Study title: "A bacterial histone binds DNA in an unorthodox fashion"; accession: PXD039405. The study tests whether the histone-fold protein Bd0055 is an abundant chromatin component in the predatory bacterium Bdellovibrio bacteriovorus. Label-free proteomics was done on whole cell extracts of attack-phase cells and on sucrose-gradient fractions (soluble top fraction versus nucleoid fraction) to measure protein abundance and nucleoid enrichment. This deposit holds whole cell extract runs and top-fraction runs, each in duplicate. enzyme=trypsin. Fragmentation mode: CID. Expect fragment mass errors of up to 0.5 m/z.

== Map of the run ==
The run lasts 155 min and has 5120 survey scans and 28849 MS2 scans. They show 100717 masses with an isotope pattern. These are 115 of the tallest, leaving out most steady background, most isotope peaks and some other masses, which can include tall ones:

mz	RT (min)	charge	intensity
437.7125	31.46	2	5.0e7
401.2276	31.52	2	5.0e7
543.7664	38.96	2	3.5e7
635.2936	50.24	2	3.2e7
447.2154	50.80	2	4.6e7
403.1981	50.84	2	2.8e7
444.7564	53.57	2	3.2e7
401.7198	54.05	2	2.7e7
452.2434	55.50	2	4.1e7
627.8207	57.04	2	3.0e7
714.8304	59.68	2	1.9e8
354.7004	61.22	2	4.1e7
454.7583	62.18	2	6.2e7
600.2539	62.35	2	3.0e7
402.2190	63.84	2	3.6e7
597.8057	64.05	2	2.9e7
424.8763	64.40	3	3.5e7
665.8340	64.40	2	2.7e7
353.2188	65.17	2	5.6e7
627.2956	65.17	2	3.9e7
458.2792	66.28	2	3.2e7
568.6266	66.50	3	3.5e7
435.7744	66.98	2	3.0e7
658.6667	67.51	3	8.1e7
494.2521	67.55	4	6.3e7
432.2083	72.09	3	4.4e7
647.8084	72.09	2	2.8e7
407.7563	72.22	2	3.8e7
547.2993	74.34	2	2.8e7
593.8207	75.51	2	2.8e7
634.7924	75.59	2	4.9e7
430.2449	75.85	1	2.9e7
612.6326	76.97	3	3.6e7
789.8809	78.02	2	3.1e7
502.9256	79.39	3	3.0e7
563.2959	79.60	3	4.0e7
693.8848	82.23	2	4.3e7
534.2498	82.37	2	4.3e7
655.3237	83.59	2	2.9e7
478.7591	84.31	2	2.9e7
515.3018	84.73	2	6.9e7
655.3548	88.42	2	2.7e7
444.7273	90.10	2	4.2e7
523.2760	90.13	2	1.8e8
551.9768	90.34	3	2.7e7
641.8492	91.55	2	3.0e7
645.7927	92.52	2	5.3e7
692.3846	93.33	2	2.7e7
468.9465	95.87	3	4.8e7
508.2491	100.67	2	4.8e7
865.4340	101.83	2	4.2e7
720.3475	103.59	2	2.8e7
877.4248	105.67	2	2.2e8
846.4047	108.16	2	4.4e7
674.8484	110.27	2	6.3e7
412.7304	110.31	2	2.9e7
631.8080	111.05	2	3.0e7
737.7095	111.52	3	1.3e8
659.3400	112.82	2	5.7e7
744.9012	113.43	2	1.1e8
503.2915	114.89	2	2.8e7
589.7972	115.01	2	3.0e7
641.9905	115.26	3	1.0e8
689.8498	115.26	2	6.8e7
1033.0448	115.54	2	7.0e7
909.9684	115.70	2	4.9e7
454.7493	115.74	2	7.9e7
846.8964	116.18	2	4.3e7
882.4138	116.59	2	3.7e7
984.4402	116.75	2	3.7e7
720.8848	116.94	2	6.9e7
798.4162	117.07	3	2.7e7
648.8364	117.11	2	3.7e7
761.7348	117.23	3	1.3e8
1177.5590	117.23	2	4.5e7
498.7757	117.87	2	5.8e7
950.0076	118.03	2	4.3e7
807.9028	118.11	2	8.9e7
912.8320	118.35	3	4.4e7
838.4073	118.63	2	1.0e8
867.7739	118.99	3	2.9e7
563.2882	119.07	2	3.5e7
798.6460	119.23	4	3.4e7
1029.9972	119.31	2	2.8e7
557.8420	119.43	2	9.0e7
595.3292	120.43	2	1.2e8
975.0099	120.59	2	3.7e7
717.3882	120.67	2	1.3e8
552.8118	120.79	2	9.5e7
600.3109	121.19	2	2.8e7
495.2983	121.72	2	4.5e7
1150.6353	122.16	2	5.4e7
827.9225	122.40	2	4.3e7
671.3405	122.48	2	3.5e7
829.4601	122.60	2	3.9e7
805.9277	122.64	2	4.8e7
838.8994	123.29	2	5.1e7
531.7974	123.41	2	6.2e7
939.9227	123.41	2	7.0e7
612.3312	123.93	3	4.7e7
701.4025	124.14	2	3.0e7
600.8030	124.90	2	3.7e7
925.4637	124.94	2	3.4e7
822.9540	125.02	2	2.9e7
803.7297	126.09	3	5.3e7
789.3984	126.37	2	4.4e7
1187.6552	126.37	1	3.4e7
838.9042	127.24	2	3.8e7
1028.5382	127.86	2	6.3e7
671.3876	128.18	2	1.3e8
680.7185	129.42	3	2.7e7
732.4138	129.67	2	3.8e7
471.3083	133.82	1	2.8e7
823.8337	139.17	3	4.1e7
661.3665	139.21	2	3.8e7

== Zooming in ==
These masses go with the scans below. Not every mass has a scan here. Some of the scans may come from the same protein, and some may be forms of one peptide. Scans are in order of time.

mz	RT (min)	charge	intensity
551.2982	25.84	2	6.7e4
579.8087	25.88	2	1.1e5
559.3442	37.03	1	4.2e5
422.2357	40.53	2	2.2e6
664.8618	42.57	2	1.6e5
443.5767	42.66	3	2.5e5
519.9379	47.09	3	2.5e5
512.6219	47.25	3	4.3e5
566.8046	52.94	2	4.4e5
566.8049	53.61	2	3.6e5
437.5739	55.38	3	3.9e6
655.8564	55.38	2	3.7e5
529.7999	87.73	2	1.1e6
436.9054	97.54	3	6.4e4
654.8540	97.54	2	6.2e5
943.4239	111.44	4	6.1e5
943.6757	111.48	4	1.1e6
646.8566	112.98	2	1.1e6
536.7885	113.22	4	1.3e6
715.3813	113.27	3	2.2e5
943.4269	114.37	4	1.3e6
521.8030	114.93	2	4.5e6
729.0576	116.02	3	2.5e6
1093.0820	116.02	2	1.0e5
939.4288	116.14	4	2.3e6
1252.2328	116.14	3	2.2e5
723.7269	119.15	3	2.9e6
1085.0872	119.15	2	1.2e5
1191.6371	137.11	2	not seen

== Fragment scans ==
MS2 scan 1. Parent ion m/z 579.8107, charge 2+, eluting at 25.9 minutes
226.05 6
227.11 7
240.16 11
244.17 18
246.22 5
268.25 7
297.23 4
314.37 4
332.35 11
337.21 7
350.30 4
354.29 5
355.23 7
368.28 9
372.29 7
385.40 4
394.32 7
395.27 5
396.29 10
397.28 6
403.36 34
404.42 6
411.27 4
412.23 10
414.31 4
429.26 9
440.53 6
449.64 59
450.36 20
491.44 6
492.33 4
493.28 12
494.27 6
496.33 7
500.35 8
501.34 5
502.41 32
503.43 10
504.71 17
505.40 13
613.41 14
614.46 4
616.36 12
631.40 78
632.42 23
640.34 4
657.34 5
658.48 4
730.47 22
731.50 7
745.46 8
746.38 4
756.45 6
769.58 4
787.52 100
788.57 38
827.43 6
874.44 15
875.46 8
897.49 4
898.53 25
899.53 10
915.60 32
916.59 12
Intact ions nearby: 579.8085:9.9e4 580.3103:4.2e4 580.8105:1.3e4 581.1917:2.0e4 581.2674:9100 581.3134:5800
Matches:
1) DQQGVEVAK(cam)K (70%)
Protein: Transcription termination factor Rho (rho, Q6MRL2), if the peptide is right
Peak labels: 787.52 [y7] | 631.40 [y5] | 788.57 [y7 isotope] | 403.36 [y3] | 502.41 [y4] | 915.60 [y8] | 898.53 [y8-NH3] | 632.42 [y5 isotope] | 730.47 [y6] | 244.17 [b2] | 613.41 [y5-H2O] | 916.59 [y8 isotope] | 332.35 [y2] | 503.43 [y4 isotope] | 899.53 [y8-NH3 isotope] | 412.23 [b4-NH3] | 429.26 [b4] | 500.35 [a5] | 372.29 [b3] | 355.23 [b3-NH3] | 227.11 [b2-NH3] | 394.32 [y7++] | 731.50 [y6 isotope] | 226.05 [b2-H2O] | 404.42 [y3 isotope] | 756.45 [b7] | 827.43 [b8] | 657.34 [b6] | 354.29 [b3-H2O] | 769.58 [y7-H2O] | 640.34 [b6-NH3] | 897.49 [y8-H2O] | 314.37 [y2-H2O] | 411.27 [b4-H2O]

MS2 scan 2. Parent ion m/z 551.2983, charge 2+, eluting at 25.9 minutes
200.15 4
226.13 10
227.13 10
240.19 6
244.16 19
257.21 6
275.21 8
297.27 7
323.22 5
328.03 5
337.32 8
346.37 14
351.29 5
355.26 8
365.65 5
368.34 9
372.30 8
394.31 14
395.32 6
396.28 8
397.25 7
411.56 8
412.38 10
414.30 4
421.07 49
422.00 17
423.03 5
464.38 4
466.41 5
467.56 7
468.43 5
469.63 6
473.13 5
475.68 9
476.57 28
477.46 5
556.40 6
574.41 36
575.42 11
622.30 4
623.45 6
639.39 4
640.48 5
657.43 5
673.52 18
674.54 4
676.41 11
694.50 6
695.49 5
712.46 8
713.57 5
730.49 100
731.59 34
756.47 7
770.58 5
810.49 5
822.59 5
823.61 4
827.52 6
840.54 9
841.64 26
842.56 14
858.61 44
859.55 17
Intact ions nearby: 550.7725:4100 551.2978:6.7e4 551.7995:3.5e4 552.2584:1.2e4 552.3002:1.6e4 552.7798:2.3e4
Matches:
1) DQQGVEVAKK (99%)
Protein: Transcription termination factor Rho (rho, Q6MRL2)
Peak labels: 730.49 [y7] | 421.07 [y8-H2O++] | 858.61 [y8] | 574.41 [y5] | 731.59 [y7 isotope] | 841.64 [y8-NH3] | 244.16 [b2] | 673.52 [y6] | 859.55 [y8 isotope] | 842.56 [y8-NH3 isotope] | 346.37 [y3] | 575.42 [y5 isotope] | 412.38 [b4-NH3] | 227.13 [b2-NH3] | 226.13 [b2-H2O] | 840.54 [y8-H2O] | 372.30 [b3] | 355.26 [b3-NH3] | 275.21 [y2] | 337.32 [y6++] | 756.47 [b7] | 556.40 [y5-H2O] | 827.52 [b8] | 810.49 [b8-NH3] | 657.43 [b6] | 639.39 [b6-H2O] | 674.54 [y6 isotope]

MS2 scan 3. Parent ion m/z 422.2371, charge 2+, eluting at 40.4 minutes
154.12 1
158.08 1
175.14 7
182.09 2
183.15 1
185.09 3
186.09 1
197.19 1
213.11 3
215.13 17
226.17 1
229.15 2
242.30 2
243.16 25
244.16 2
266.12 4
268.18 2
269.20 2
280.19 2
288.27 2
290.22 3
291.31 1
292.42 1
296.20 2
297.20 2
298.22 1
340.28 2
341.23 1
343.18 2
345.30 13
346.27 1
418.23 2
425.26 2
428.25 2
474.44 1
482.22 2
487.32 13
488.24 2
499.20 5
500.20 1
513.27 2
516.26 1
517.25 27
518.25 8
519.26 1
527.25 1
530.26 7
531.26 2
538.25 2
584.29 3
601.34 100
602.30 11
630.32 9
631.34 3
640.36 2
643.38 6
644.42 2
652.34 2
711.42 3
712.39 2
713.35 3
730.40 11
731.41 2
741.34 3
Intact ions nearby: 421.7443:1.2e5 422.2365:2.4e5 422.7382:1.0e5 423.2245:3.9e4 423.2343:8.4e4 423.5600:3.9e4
Matches:
1) IENAAGLR (99%)
Protein: Transcription termination factor Rho (rho, Q6MRL2)
Peak labels: 601.34 [y6] | 243.16 [b2] | 215.13 [a2] | 345.30 [y3] | 487.32 [y5] | 730.40 [y7] | 602.30 [y6 isotope] | 175.14 [y1] | 499.20 [b5] | 584.29 [y6-NH3] | 713.35 [y7-NH3] | 288.27 [y2] | 488.24 [y5 isotope] | 731.41 [y7 isotope] | 500.20 [b5 isotope]

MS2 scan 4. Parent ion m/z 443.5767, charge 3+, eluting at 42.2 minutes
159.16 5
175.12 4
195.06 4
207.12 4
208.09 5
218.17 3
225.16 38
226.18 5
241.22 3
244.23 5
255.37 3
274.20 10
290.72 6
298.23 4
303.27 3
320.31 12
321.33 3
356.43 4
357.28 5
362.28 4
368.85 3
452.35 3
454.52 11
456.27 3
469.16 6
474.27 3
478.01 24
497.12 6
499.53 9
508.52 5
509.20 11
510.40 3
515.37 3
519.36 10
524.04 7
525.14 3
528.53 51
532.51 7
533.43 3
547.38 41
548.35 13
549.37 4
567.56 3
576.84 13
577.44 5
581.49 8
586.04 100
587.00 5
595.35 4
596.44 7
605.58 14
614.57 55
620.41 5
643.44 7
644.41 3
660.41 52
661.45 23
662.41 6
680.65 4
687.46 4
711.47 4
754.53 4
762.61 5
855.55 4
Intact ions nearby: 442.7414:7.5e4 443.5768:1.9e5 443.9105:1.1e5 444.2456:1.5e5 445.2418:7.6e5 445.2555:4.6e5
Matches:
1) TGDTVTGTVRPPK (99%)
Protein: Transcription termination factor Rho (rho, Q6MRL2)
Peak labels: 586.04 [y11++] | 614.57 [y12++] | 528.53 [y10++] | 478.01 [y9++] | 605.58 [y12-H2O++] | 576.84 [y11-H2O++] | 274.20 [b3] | 519.36 [y10-H2O++] | 596.44 [y5] | 159.16 [b2] | 244.23 [y2] | 754.53 [y7] | 855.55 [y8] | 474.27 [b5] | 456.27 [b5-H2O]

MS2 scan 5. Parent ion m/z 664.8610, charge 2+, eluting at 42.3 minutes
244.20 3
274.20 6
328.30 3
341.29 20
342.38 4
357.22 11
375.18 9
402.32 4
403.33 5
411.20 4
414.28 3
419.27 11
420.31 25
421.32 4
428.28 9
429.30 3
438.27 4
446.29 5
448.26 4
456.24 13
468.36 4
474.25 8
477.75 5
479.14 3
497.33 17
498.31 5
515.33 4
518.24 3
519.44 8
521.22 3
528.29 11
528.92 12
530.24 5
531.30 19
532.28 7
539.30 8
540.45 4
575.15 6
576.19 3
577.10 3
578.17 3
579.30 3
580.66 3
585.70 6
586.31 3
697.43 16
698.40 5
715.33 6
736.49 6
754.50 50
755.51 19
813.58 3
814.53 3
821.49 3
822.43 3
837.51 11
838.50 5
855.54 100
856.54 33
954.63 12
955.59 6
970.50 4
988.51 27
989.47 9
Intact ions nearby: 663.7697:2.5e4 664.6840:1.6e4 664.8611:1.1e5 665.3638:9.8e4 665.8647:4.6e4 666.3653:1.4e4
The same neutral mass as scan 4, at another charge and at about the same time. Shared peaks include that scan's b3, b5, y2, y7, y8 and y10++.
Matches:
1) TGDTVTGTVRPPK (99%)
Protein: Transcription termination factor Rho (rho, Q6MRL2)
Peak labels: 855.54 [y8] | 754.50 [y7] | 856.54 [y8 isotope] | 988.51 [b10] | 341.29 [y3] | 755.51 [y7 isotope] | 497.33 [y4] | 697.43 [y6] | 456.24 [b5-H2O] | 954.63 [y9] | 357.22 [b4-H2O] | 837.51 [y8-H2O] | 528.29 [y10++] | 419.27 [y8-H2O++] | 989.47 [b10 isotope] | 428.28 [y8++] | 375.18 [b4] | 519.44 [y10-H2O++] | 474.25 [b5] | 274.20 [b3] | 736.49 [y7-H2O] | 715.33 [b8-H2O] | 955.59 [y9 isotope] | 498.31 [y4 isotope] | 698.40 [y6 isotope] | 446.29 [a5] | 970.50 [b10-H2O] | 244.20 [y2]

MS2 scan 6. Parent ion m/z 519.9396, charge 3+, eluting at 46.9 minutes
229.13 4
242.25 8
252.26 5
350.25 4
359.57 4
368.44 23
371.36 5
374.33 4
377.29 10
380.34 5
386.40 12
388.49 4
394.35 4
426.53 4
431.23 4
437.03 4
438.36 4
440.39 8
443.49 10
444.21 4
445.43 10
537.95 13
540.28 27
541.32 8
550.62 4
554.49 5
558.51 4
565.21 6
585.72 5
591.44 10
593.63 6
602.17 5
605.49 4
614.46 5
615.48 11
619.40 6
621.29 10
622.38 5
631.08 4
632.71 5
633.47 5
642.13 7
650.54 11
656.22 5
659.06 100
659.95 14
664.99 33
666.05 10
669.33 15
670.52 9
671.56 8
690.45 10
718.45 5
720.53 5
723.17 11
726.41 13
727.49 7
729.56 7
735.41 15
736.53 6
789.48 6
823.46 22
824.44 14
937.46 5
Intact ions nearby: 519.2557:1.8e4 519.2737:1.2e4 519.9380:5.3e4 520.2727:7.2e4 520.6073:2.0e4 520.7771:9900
Matches:
1) LKLEHNPGEYTTR (99%)
Protein: Transcription termination factor Rho (rho, Q6MRL2)
Peak labels: 659.06 [y11++] | 540.28 [y4] | 368.44 [b6++] | 823.46 [y7] | 735.41 [b6] | 669.33 [y5] | 824.44 [y7 isotope] | 537.95 [y9++] | 726.41 [y6] | 723.17 [y12++] | 377.29 [y3] | 621.29 [b5] | 591.44 [b10++] | 445.43 [b8++] | 670.52 [y5 isotope] | 541.32 [y4 isotope] | 242.25 [b2] | 727.49 [y6 isotope] | 736.53 [b6 isotope] | 622.38 [b5 isotope] | 937.46 [y8]

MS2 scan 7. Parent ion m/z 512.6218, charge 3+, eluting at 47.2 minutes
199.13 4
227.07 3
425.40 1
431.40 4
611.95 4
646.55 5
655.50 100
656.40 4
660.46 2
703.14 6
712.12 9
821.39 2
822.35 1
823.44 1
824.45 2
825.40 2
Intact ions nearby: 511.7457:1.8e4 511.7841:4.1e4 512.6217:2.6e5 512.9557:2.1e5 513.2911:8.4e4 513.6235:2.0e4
Matches:
1) ILSGGVDSNALHKPK (90%)
Protein: Transcription termination factor Rho (rho, Q6MRL2)
Peak labels: 655.50 [y13++] | 712.12 [y14++] | 611.95 [y12++] | 199.13 [a2]

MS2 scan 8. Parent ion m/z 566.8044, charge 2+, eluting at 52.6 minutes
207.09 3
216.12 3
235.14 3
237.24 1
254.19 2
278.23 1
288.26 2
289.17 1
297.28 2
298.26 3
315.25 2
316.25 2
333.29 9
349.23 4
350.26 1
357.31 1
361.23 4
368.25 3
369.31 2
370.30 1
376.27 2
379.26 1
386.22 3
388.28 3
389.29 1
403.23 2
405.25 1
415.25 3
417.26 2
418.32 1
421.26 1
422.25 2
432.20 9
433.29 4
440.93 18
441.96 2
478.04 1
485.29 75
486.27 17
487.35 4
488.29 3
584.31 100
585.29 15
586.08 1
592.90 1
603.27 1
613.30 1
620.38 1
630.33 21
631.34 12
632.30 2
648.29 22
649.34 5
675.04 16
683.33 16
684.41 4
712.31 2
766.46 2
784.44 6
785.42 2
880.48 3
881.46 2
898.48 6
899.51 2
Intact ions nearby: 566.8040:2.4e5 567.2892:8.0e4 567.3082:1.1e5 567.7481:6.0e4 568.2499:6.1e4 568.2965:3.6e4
Matches:
1) AYNTVVPPSGK (99%)
Protein: Transcription termination factor Rho (rho, Q6MRL2)
Peak labels: 584.31 [y6] | 485.29 [y5] | 648.29 [b6] | 630.33 [b6-H2O] | 440.93 [y9-H2O++] | 486.27 [y5 isotope] | 683.33 [y7] | 585.29 [y6 isotope] | 333.29 [y7-H2O++] | 432.20 [b4-H2O] | 784.44 [y8] | 898.48 [y9] | 649.34 [b6 isotope] | 349.23 [b3] | 684.41 [y7 isotope] | 207.09 [a2] | 880.48 [y9-H2O] | 235.14 [b2] | 388.28 [y4] | 785.42 [y8 isotope] | 899.51 [y9 isotope] | 350.26 [b3 isotope] | 389.29 [y4 isotope]

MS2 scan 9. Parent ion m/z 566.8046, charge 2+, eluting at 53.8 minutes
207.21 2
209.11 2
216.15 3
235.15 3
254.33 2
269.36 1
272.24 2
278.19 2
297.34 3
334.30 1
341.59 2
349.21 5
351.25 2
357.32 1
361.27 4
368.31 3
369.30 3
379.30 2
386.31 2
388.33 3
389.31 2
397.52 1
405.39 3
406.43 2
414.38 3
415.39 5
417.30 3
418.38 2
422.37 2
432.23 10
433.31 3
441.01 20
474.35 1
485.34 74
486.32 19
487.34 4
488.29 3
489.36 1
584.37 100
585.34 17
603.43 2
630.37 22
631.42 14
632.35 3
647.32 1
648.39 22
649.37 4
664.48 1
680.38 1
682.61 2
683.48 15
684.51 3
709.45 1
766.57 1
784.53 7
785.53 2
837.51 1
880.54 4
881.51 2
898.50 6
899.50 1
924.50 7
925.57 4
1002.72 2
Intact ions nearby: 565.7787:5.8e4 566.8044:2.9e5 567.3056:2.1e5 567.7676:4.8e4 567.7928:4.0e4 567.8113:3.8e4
The same precursor as scan 8. The peaks in common include that scan's b3, b6, y4, y5, y6, y7, y8 and y9.
Matches:
1) AYNTVVPPSGK (99%)
Protein: Transcription termination factor Rho (rho, Q6MRL2)
Peak labels: 584.37 [y6] | 485.34 [y5] | 648.39 [b6] | 630.37 [b6-H2O] | 441.01 [y9-H2O++] | 486.32 [y5 isotope] | 585.34 [y6 isotope] | 683.48 [y7] | 432.23 [b4-H2O] | 784.53 [y8] | 898.50 [y9] | 349.21 [b3] | 649.37 [b6 isotope] | 880.54 [y9-H2O] | 684.51 [y7 isotope] | 235.15 [b2] | 388.33 [y4] | 207.21 [a2] | 785.53 [y8 isotope] | 899.50 [y9 isotope]

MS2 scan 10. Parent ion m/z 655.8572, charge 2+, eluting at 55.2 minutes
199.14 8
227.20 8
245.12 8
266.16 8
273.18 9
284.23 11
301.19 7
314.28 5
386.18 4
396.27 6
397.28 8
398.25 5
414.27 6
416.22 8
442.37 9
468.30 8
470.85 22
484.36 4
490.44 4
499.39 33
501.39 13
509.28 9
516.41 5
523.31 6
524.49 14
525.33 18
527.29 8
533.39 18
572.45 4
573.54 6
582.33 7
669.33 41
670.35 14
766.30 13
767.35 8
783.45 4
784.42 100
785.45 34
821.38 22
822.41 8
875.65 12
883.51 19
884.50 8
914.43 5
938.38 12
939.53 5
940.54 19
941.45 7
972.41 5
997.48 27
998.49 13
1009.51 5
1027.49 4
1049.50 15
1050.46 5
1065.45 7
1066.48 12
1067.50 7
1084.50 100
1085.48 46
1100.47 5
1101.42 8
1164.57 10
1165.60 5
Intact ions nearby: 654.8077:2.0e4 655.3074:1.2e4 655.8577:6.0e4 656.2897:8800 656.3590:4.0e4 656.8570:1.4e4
Matches:
1) ILSGGVDSNALHK (99%)
Protein: Transcription termination factor Rho (rho, Q6MRL2)
Peak labels: 784.42 [y7] | 1084.50 [y11] | 1085.48 [y11 isotope] | 669.33 [y6] | 785.45 [y7 isotope] | 499.39 [y10++] | 997.48 [y10] | 470.85 [y9++] | 940.54 [y9] | 883.51 [y8] | 670.35 [y6 isotope] | 998.49 [y10 isotope] | 766.30 [y7-H2O] | 1066.48 [y11-H2O] | 284.23 [y2] | 1164.57 [b12] | 509.28 [b6-H2O] | 442.37 [y8++] | 199.14 [a2] | 227.20 [b2] | 884.50 [y8 isotope] | 397.28 [y3] | 527.29 [b6] | 266.16 [y2-H2O] | 468.30 [y4] | 941.45 [y9 isotope] | 582.33 [y5] | 1009.51 [b11-H2O] | 1165.60 [b12 isotope] | 914.43 [b10] | 314.28 [b3] | 1027.49 [b11]

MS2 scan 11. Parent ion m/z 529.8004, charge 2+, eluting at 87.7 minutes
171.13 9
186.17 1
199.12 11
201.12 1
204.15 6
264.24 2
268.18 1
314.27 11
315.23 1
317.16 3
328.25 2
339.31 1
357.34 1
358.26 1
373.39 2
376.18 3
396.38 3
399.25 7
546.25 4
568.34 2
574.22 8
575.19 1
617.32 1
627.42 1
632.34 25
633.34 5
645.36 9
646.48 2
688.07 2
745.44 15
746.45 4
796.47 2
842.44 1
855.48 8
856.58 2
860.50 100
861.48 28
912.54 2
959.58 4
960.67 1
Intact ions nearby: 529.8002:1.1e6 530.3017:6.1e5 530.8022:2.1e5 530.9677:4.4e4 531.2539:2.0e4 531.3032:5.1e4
Matches:
1) VVDLM(ox)APLGK (99%)
Protein: Transcription termination factor Rho (rho, Q6MRL2)
Peak labels: 860.50 [y8] | 861.48 [y8 isotope] | 632.34 [y6] | 745.44 [y7] | 199.12 [b2] | 314.27 [b3] | 645.36 [b6] | 171.13 [a2] | 574.22 [b5] | 855.48 [b8] | 399.25 [a4] | 204.15 [y2] | 633.34 [y6 isotope] | 746.45 [y7 isotope] | 546.25 [a5] | 959.58 [y9] | 317.16 [y3] | 396.38 [y4-H2O] | 646.48 [b6 isotope] | 373.39 [y7++] | 912.54 [b9] | 856.58 [b8 isotope] | 960.67 [y9 isotope] | 575.19 [b5 isotope]

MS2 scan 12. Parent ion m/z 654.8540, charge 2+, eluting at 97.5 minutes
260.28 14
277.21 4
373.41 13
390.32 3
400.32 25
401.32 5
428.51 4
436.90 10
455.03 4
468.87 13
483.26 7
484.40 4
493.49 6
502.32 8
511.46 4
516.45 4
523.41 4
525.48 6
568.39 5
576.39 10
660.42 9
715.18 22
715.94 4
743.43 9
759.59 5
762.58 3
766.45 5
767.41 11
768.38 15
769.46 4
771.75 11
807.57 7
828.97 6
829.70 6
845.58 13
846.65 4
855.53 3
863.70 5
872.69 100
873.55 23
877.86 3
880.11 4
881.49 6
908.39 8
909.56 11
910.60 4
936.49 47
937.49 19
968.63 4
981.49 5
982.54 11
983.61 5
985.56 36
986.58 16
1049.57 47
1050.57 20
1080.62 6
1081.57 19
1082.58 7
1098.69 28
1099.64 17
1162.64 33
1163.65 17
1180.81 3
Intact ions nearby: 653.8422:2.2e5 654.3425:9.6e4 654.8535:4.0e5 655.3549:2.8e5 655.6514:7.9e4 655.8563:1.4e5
Matches:
1) RQDM(ox)IFEILK (99%)
Protein: Transcription termination factor Rho (rho, Q6MRL2)
Peak labels: 1049.57 [b8] | 936.49 [b7] | 1162.64 [b9] | 400.32 [b3] | 1050.57 [b8 isotope] | 937.49 [b7 isotope] | 1163.65 [b9 isotope] | 260.28 [y2] | 373.41 [y3] | 468.87 [b7++] | 909.56 [y7] | 660.42 [b5] | 502.32 [y4] | 807.57 [b6] | 401.32 [b3 isotope] | 910.60 [y7 isotope] | 762.58 [y6]

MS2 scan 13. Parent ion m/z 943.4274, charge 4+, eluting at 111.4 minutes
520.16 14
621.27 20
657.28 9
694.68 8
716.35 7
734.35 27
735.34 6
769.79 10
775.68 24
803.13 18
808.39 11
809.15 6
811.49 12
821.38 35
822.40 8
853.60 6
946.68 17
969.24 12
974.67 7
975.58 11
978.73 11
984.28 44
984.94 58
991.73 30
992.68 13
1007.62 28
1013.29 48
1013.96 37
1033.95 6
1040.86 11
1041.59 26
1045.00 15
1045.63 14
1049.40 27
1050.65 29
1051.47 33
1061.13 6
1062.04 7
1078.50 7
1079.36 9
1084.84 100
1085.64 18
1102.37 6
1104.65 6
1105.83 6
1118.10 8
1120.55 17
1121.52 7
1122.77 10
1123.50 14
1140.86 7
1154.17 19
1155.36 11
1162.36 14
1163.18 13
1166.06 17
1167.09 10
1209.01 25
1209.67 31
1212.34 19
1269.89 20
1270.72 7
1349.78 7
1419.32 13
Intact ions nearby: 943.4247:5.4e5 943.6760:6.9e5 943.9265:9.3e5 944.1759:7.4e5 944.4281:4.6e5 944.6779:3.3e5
Matches:
1) GRDEAQPMGDDAHSAM(ox)PAQVQDVDLADISLTDEEK (80%)
2) GRDEAQPM(ox)GDDAHSAMPAQVQDVDLADISLTDEEK (20%)
Protein: Transcription termination factor Rho (rho, Q6MRL2)
Peak labels for the leading candidate: 1084.84 [b31+++] | 1013.29 [b29+++] | 984.28 [b28+++] | 821.38 [y7] | 991.73 [b19++] | 734.35 [y6] | 1049.40 [y9] | 621.27 [y5] | 1212.34 [b23++] | 946.68 [b27+++] | 1120.55 [y10] | 520.16 [y4] | 1162.36 [b22++] | 1419.32 [b27++] | 1040.86 [b20++] | 769.79 [b15++] | 657.28 [b6] | 822.40 [y7 isotope] | 1121.52 [y10 isotope] | 716.35 [y6-H2O] | 735.34 [y6 isotope]

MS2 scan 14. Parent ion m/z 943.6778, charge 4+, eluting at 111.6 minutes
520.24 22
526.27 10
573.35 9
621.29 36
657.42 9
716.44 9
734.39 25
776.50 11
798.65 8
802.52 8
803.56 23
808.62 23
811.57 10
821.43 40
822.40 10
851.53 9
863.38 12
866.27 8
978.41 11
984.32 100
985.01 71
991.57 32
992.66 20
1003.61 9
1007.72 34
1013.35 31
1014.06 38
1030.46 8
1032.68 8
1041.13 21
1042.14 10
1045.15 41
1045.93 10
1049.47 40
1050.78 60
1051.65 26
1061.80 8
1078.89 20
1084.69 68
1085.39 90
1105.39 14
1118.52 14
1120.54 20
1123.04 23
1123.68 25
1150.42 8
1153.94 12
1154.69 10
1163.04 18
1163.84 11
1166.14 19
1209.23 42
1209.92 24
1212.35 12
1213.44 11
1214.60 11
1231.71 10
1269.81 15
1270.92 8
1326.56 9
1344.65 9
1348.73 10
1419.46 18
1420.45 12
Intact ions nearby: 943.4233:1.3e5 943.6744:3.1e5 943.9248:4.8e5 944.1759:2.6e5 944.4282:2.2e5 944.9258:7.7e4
Matches:
1) GRDEAQPMGDDAHSAM(ox)PAQVQDVDLADISLTDEEK at M+1 (45%)
2) GRDEAQPMGDDAHSAM(ox)PAQVQ(deam)DVDLADISLTDEEK (20%)
3) GRDEAQPMGDDAHSAM(ox)PAQ(deam)VQDVDLADISLTDEEK (10%)
4) GRDEAQPM(ox)GDDAHSAMPAQ(deam)VQDVDLADISLTDEEK (5%)
Protein: Transcription termination factor Rho (rho, Q6MRL2)
Peak labels for the leading candidate: 984.32 [b28+++] | 1084.69 [b31+++] | 1050.78 [b30+++] | 1209.23 [b34+++] | 821.43 [y7] | 1049.47 [y9] | 621.29 [y5] | 991.57 [b19++] | 1013.35 [b29+++] | 734.39 [y6] | 520.24 [y4] | 1041.13 [b20++] | 1120.54 [y10] | 1419.46 [b27++] | 1269.81 [b24++] | 1105.39 [y31+++ or b21++] | 1212.35 [b23++] | 1348.73 [y12] | 822.40 [y7 isotope] | 657.42 [b6] | 1326.56 [b25++]

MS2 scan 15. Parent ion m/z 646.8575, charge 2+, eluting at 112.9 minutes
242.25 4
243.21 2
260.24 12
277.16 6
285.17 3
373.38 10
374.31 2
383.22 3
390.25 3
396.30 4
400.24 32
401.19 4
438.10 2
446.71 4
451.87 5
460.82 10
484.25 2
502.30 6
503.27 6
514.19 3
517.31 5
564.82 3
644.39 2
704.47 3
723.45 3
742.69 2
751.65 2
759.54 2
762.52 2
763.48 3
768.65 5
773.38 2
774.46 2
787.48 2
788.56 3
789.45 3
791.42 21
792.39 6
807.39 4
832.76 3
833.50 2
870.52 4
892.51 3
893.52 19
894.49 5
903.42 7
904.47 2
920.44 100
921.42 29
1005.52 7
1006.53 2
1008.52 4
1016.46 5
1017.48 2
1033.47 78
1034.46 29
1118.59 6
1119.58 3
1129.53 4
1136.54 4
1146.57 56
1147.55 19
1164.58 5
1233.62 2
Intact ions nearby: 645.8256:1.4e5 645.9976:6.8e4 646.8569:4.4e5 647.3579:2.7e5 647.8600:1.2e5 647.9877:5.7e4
Relative to scan 12, this peptide measures about 15.99 Da lighter. The peaks in common include scan 12's b3, y2, y3, y4 and y6. Shifted by that mass, divided by the ion's charge: scan 12's b5 to 644.39, b6 to 791.42, b7 to 920.44, b7++ to 460.82, b8 to 1033.47.
Matches:
1) RQDMIFEILK (99%)
Protein: Transcription termination factor Rho (rho, Q6MRL2)
Peak labels: 920.44 [b7] | 1033.47 [b8] | 1146.57 [b9] | 400.24 [b3] | 921.42 [b7 isotope] | 1034.46 [b8 isotope] | 791.42 [b6] | 893.52 [y7] | 1147.55 [b9 isotope] | 260.24 [y2] | 373.38 [y3] | 460.82 [b7++] | 903.42 [b7-NH3] | 1005.52 [a8] | 792.39 [b6 isotope] | 502.30 [y4] | 1016.46 [b8-NH3] | 894.49 [y7 isotope] | 1129.53 [b9-NH3] | 1136.54 [y9] | 242.25 [y2-H2O] | 401.19 [b3 isotope] | 1008.52 [y8] | 514.19 [b4-NH3] | 383.22 [b3-NH3] | 285.17 [b2] | 774.46 [b6-NH3] | 762.52 [y6] | 773.38 [b6-H2O] | 904.47 [b7-NH3 isotope] | 484.25 [y4-H2O] | 1017.48 [b8-NH3 isotope] | 644.39 [b5] | 374.31 [y3 isotope]

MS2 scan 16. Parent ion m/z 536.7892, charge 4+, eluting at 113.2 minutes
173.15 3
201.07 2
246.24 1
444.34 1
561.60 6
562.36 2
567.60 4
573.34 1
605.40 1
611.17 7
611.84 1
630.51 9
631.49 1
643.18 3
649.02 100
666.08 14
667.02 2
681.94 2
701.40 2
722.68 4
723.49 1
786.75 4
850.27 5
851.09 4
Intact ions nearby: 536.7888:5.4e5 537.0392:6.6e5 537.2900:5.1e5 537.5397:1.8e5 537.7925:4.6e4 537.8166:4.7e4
Matches:
1) TVLMQQIANAITHNHPEVK (99%)
Protein: Transcription termination factor Rho (rho, Q6MRL2)
Peak labels: 649.02 [y17+++] | 666.08 [y12++] | 630.51 [y11++] | 611.17 [y16+++] | 567.60 [y15+++] | 722.68 [y13++] | 786.75 [y14++] | 173.15 [a2] | 201.07 [b2] | 701.40 [b6] | 573.34 [b5] | 246.24 [y2]

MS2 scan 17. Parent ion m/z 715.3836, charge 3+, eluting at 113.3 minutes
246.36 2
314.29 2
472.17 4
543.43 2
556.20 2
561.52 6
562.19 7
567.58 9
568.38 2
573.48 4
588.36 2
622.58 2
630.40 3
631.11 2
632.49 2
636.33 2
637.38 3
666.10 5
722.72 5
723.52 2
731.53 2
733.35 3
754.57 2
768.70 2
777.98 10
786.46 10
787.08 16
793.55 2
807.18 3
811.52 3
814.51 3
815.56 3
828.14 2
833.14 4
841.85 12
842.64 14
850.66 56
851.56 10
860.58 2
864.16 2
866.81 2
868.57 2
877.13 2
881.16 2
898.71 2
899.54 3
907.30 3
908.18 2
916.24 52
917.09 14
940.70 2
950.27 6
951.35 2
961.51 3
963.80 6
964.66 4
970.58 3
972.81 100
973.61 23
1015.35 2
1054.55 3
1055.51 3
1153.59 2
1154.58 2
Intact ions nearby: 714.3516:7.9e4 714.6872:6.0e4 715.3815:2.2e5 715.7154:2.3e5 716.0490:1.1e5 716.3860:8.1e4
Same neutral mass as scan 16, in a different charge state and at about the same time. Shared peaks include scan 16's y11++, y12++ and y15+++.
Matches:
1) TVLMQQIANAITHNHPEVK (99%)
Protein: Transcription termination factor Rho (rho, Q6MRL2)
Peak labels: 972.81 [y17++] | 850.66 [y15++] | 916.24 [y16++] | 841.85 [y15-H2O++ or y15-NH3++] | 786.46 [y14++ or a7] | 567.58 [y15+++] | 950.27 [b17++] | 666.10 [y12++] | 472.17 [y4] | 630.40 [y11++] | 814.51 [b7] | 961.51 [y8] | 860.58 [y7] | 768.70 [b14++]

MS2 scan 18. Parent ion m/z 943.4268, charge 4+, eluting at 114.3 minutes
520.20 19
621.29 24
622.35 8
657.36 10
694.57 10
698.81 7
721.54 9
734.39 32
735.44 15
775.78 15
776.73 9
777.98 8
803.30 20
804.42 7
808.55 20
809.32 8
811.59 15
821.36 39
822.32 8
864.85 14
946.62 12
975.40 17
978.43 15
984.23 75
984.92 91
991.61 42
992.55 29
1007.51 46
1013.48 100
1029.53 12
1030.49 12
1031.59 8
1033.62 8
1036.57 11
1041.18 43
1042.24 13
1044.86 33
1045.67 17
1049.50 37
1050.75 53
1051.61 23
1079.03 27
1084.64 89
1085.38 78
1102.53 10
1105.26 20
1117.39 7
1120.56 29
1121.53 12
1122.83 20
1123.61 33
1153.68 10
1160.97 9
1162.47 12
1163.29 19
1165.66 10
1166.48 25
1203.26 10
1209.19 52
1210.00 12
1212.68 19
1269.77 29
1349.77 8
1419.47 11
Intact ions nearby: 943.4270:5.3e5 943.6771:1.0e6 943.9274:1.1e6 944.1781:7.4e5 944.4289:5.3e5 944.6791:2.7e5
Matches:
1) GRDEAQPM(ox)GDDAHSAMPAQVQDVDLADISLTDEEK (70%)
2) GRDEAQPMGDDAHSAM(ox)PAQVQDVDLADISLTDEEK (25%)
Protein: Transcription termination factor Rho (rho, Q6MRL2)
Peak labels for the leading candidate: 1013.48 [b29+++] | 1084.64 [b31+++] | 984.23 [b28+++] | 1209.19 [b34+++] | 1041.18 [b20++] | 991.61 [b19++] | 821.36 [y7] | 1049.50 [y9] | 734.39 [y6] | 1120.56 [y10] | 1269.77 [b24++] | 621.29 [y5] | 1105.26 [b21++ or y31+++] | 520.20 [y4] | 735.44 [y6 isotope] | 1121.53 [y10 isotope] | 1162.47 [b22++] | 1419.47 [b27++] | 1102.53 [y10-H2O] | 657.36 [b6] | 1153.68 [b22-H2O++] | 622.35 [y5 isotope] | 822.32 [y7 isotope] | 1349.77 [y25++] | 777.98 [b15++] | 698.81 [b13++]

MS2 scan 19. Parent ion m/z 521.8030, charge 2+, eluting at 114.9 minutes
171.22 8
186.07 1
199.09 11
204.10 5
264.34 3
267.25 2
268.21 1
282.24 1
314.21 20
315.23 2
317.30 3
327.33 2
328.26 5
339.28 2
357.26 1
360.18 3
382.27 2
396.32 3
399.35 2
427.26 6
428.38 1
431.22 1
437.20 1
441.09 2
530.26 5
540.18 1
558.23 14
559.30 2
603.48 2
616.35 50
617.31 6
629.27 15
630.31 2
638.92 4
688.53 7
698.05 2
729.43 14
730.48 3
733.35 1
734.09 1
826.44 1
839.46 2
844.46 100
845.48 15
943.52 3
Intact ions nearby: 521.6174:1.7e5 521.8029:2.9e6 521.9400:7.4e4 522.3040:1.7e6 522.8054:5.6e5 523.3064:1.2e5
Compared with scan 11, the neutral mass is about 15.99 Da lighter. The peaks in common include that scan's b2, b3, y2 and y3. Moved by the same mass: scan 11's b5 to 558.23, b6 to 629.27, b8 to 839.46, y6 to 616.35, y7 to 729.43.
Matches:
1) VVDLMAPLGK (99%)
Protein: Transcription termination factor Rho (rho, Q6MRL2)
Peak labels: 844.46 [y8] | 616.35 [y6] | 314.21 [b3] | 629.27 [b6] | 845.48 [y8 isotope] | 729.43 [y7] | 558.23 [b5] | 199.09 [b2] | 171.22 [a2] | 427.26 [b4] | 617.31 [y6 isotope] | 204.10 [y2] | 530.26 [a5] | 396.32 [y4-H2O] | 317.30 [y3] | 730.48 [y7 isotope] | 943.52 [y9] | 559.30 [b5 isotope] | 839.46 [b8] | 630.31 [b6 isotope] | 428.38 [b4 isotope]

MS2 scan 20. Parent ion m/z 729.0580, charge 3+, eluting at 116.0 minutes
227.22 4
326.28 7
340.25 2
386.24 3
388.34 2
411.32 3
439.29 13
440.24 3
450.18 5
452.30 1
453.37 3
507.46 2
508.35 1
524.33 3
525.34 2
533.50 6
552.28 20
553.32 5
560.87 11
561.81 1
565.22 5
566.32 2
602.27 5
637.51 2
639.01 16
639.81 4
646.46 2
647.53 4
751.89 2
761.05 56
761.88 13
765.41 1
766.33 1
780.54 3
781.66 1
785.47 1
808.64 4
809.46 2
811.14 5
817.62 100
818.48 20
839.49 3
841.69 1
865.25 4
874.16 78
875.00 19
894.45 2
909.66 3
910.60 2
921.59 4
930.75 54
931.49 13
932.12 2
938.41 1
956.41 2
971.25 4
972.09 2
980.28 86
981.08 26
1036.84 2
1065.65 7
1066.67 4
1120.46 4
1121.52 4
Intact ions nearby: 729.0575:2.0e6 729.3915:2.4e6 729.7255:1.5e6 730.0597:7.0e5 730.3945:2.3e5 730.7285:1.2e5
Matches:
1) LIVLLIDERPEEVTDM(ox)QR (99%)
Protein: Transcription termination factor Rho (rho, Q6MRL2)
Peak labels: 817.62 [y13++] | 980.28 [y16++] | 874.16 [y14++] | 761.05 [y12++] | 930.75 [y15++] | 639.01 [y10++] | 439.29 [b4] | 560.87 [y9++] | 326.28 [b3] | 1065.65 [b9] | 533.50 [b9++] | 565.22 [y4] | 811.14 [b14++] | 450.18 [y3] | 1120.46 [y9] | 1066.67 [b9 isotope] | 1121.52 [y9 isotope] | 647.53 [b6-H2O] | 227.22 [b2] | 411.32 [a4] | 780.54 [b7] | 909.66 [b8] | 440.24 [b4 isotope] | 566.32 [y4 isotope] | 894.45 [y7] | 910.60 [b8 isotope] | 781.66 [b7 isotope]

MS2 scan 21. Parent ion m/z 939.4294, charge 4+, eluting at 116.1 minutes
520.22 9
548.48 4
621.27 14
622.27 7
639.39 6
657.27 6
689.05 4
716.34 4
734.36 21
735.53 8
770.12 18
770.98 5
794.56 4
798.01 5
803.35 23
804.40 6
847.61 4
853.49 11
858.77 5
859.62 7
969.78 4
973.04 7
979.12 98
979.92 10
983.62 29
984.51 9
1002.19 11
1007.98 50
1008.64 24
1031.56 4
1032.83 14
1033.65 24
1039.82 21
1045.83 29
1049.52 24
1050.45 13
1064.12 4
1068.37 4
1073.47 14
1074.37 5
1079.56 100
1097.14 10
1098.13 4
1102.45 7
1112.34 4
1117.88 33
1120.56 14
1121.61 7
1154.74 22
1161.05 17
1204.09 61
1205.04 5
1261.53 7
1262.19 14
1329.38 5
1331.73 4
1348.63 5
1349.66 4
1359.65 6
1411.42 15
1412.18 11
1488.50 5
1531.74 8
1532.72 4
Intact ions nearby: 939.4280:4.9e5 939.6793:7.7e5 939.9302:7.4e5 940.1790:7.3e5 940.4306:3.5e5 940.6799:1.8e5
Matches:
1) GRDEAQPMGDDAHSAMPAQVQDVDLADISLTDEEK (99%)
Protein: Transcription termination factor Rho (rho, Q6MRL2)
Peak labels: 1079.56 [b31+++] | 979.12 [b28+++] | 1204.09 [b23++] | 1007.98 [b29+++] | 1117.88 [b32+++] | 983.62 [b19++] | 1045.83 [b30+++] | 1049.52 [y9] | 803.35 [y7-H2O or b23+++] | 1154.74 [b22++] | 734.36 [y6] | 770.12 [b15++ or b22+++] | 1411.42 [b27++] | 1120.56 [y10] | 621.27 [y5] | 1032.83 [b20++] | 1050.45 [y9 isotope] | 1097.14 [b21++] | 520.22 [y4] | 735.53 [y6 isotope] | 1102.45 [y10-H2O] | 1121.61 [y10 isotope] | 1261.53 [b24++] | 639.39 [b6-H2O] | 657.27 [b6] | 1348.63 [y12] | 716.34 [y6-H2O] | 1031.56 [y9-H2O] | 1331.73 [y12-NH3]

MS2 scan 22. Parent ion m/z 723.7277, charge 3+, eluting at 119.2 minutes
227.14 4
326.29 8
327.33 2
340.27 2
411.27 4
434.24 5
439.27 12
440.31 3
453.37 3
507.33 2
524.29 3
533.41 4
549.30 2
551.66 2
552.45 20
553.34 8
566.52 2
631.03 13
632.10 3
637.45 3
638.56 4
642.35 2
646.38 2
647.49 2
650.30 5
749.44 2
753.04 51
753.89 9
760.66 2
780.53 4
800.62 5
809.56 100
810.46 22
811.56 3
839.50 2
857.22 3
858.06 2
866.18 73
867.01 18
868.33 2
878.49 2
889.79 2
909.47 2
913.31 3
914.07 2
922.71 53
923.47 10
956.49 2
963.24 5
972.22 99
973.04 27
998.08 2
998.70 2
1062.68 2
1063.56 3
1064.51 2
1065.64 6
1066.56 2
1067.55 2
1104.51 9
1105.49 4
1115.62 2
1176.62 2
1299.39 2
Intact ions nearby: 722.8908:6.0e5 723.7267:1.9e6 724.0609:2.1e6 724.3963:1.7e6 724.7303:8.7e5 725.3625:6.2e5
Relative to scan 20, the neutral mass is about 15.99 Da lighter. Recurring here: that scan's b2, b3, b4, b7, b8, b9 and b9++. Shifted by that mass, divided by the ion's charge: scan 20's y3 to 434.24, y7 to 878.49, y9 to 1104.51, y10++ to 631.03, y12++ to 753.04.
Matches:
1) LIVLLIDERPEEVTDMQR (99%)
Protein: Transcription termination factor Rho (rho, Q6MRL2)
Peak labels: 809.56 [y13++] | 972.22 [y16++] | 866.18 [y14++] | 922.71 [y15++] | 753.04 [y12++] | 552.45 [b5] | 631.03 [y10++] | 439.27 [b4] | 1104.51 [y9] | 553.34 [b5 isotope] | 326.29 [b3] | 1065.64 [b9] | 434.24 [y3] | 650.30 [y5] | 533.41 [b9++] | 227.14 [b2] | 780.53 [b7] | 1105.49 [y9 isotope] | 440.31 [b4 isotope] | 760.66 [b13++] | 1066.56 [b9 isotope] | 909.47 [b8] | 647.49 [b6-H2O] | 878.49 [y7]

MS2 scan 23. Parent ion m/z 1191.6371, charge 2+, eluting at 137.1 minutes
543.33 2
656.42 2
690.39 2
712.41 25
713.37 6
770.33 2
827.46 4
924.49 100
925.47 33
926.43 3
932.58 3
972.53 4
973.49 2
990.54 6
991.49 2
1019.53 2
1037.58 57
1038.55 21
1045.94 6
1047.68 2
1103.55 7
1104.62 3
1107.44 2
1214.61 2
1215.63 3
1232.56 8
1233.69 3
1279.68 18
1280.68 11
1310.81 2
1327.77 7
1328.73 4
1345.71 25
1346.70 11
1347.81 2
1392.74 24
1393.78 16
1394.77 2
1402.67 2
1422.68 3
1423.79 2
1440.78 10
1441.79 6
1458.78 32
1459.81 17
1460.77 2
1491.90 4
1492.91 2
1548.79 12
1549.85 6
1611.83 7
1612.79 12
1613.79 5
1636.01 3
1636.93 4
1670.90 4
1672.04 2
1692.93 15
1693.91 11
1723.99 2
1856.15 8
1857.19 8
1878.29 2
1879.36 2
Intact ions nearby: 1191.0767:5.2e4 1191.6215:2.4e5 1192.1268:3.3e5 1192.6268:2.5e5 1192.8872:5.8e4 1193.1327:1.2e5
Matches:
1) LGQDIYGSGVLEILPDGYGFLR (90%)
Protein: Transcription termination factor Rho (rho, Q6MRL2)
Peak labels: 924.49 [y8] | 1037.58 [y9] | 925.47 [y8 isotope] | 1458.78 [b14] | 1345.71 [b13] | 712.41 [y6] | 1392.74 [y12] | 1038.55 [y9 isotope] | 1279.68 [y11] | 1459.81 [b14 isotope] | 1393.78 [y12 isotope] | 1692.93 [y16] | 1548.79 [y14] | 1346.70 [b13 isotope] | 1693.91 [y16 isotope] | 1280.68 [y11 isotope] | 1440.78 [b14-H2O] | 1856.15 [y17] | 1232.56 [b12] | 1857.19 [y17 isotope] | 1327.77 [b13-H2O] | 1103.55 [b11] | 990.54 [b10] | 1549.85 [y14 isotope] | 713.37 [y6 isotope] | 1636.93 [y15 isotope] | 1491.90 [y13] | 1670.90 [b16] | 972.53 [b10-H2O] | 827.46 [y7] | 1636.01 [y15] | 1233.69 [b12 isotope] | 1104.62 [b11 isotope] | 1215.63 [b12-NH3] | 991.49 [b10 isotope] | 1214.61 [b12-H2O] | 1672.04 [b16 isotope] | 1492.91 [y13 isotope] | 1019.53 [y9-H2O] | 690.39 [b6]

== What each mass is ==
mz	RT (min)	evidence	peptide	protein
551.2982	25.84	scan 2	DQQGVEVAKK	rho
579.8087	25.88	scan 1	DQQGVEVAK(cam)K (uncertain)	rho, if the peptide is right
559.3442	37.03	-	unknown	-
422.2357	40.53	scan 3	IENAAGLR	rho
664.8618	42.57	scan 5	TGDTVTGTVRPPK	rho
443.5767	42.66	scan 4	TGDTVTGTVRPPK	rho
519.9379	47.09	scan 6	LKLEHNPGEYTTR	rho
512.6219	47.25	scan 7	ILSGGVDSNALHKPK	rho
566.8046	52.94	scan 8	AYNTVVPPSGK	rho
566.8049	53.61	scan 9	AYNTVVPPSGK	rho
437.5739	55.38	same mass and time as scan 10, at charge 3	ILSGGVDSNALHK	rho
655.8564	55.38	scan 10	ILSGGVDSNALHK	rho
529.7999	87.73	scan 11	VVDLM(ox)APLGK	rho
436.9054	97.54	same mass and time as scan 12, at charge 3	RQDM(ox)IFEILK	rho
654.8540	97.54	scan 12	RQDM(ox)IFEILK	rho
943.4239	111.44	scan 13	GRDEAQPMGDDAHSAM(ox)PAQVQDVDLADISLTDEEK (site uncertain)	rho
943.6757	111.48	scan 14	GRDEAQPMGDDAHSAM(ox)PAQVQDVDLADISLTDEEK at M+1 (modification uncertain)	rho
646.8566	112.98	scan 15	RQDMIFEILK	rho
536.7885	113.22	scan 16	TVLMQQIANAITHNHPEVK	rho
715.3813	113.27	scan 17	TVLMQQIANAITHNHPEVK	rho
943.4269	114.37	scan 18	GRDEAQPM(ox)GDDAHSAMPAQVQDVDLADISLTDEEK (site uncertain)	rho
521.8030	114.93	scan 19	VVDLMAPLGK	rho
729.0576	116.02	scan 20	LIVLLIDERPEEVTDM(ox)QR	rho
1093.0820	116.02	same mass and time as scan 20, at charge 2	LIVLLIDERPEEVTDM(ox)QR	rho
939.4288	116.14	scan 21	GRDEAQPMGDDAHSAMPAQVQDVDLADISLTDEEK	rho
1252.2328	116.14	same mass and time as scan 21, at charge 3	GRDEAQPMGDDAHSAMPAQVQDVDLADISLTDEEK	rho
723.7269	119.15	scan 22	LIVLLIDERPEEVTDMQR	rho
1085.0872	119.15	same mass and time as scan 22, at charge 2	LIVLLIDERPEEVTDMQR	rho
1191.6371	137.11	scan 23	LGQDIYGSGVLEILPDGYGFLR	rho

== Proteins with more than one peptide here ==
- Scans 2, 3, 4, 5, 6, 7, 8, 9, 10, 11, 12, 13, 14, 15, 16, 17, 18, 19, 20, 21, 22 and 23: 13 peptides of Transcription termination factor Rho (rho, Q6MRL2). These scans cover residues 6-15, 128-162, 187-204, 209-230, 257-269, 309-331, 346-382 and 434-459 of its 581 residues. Scan 1 may belong here too.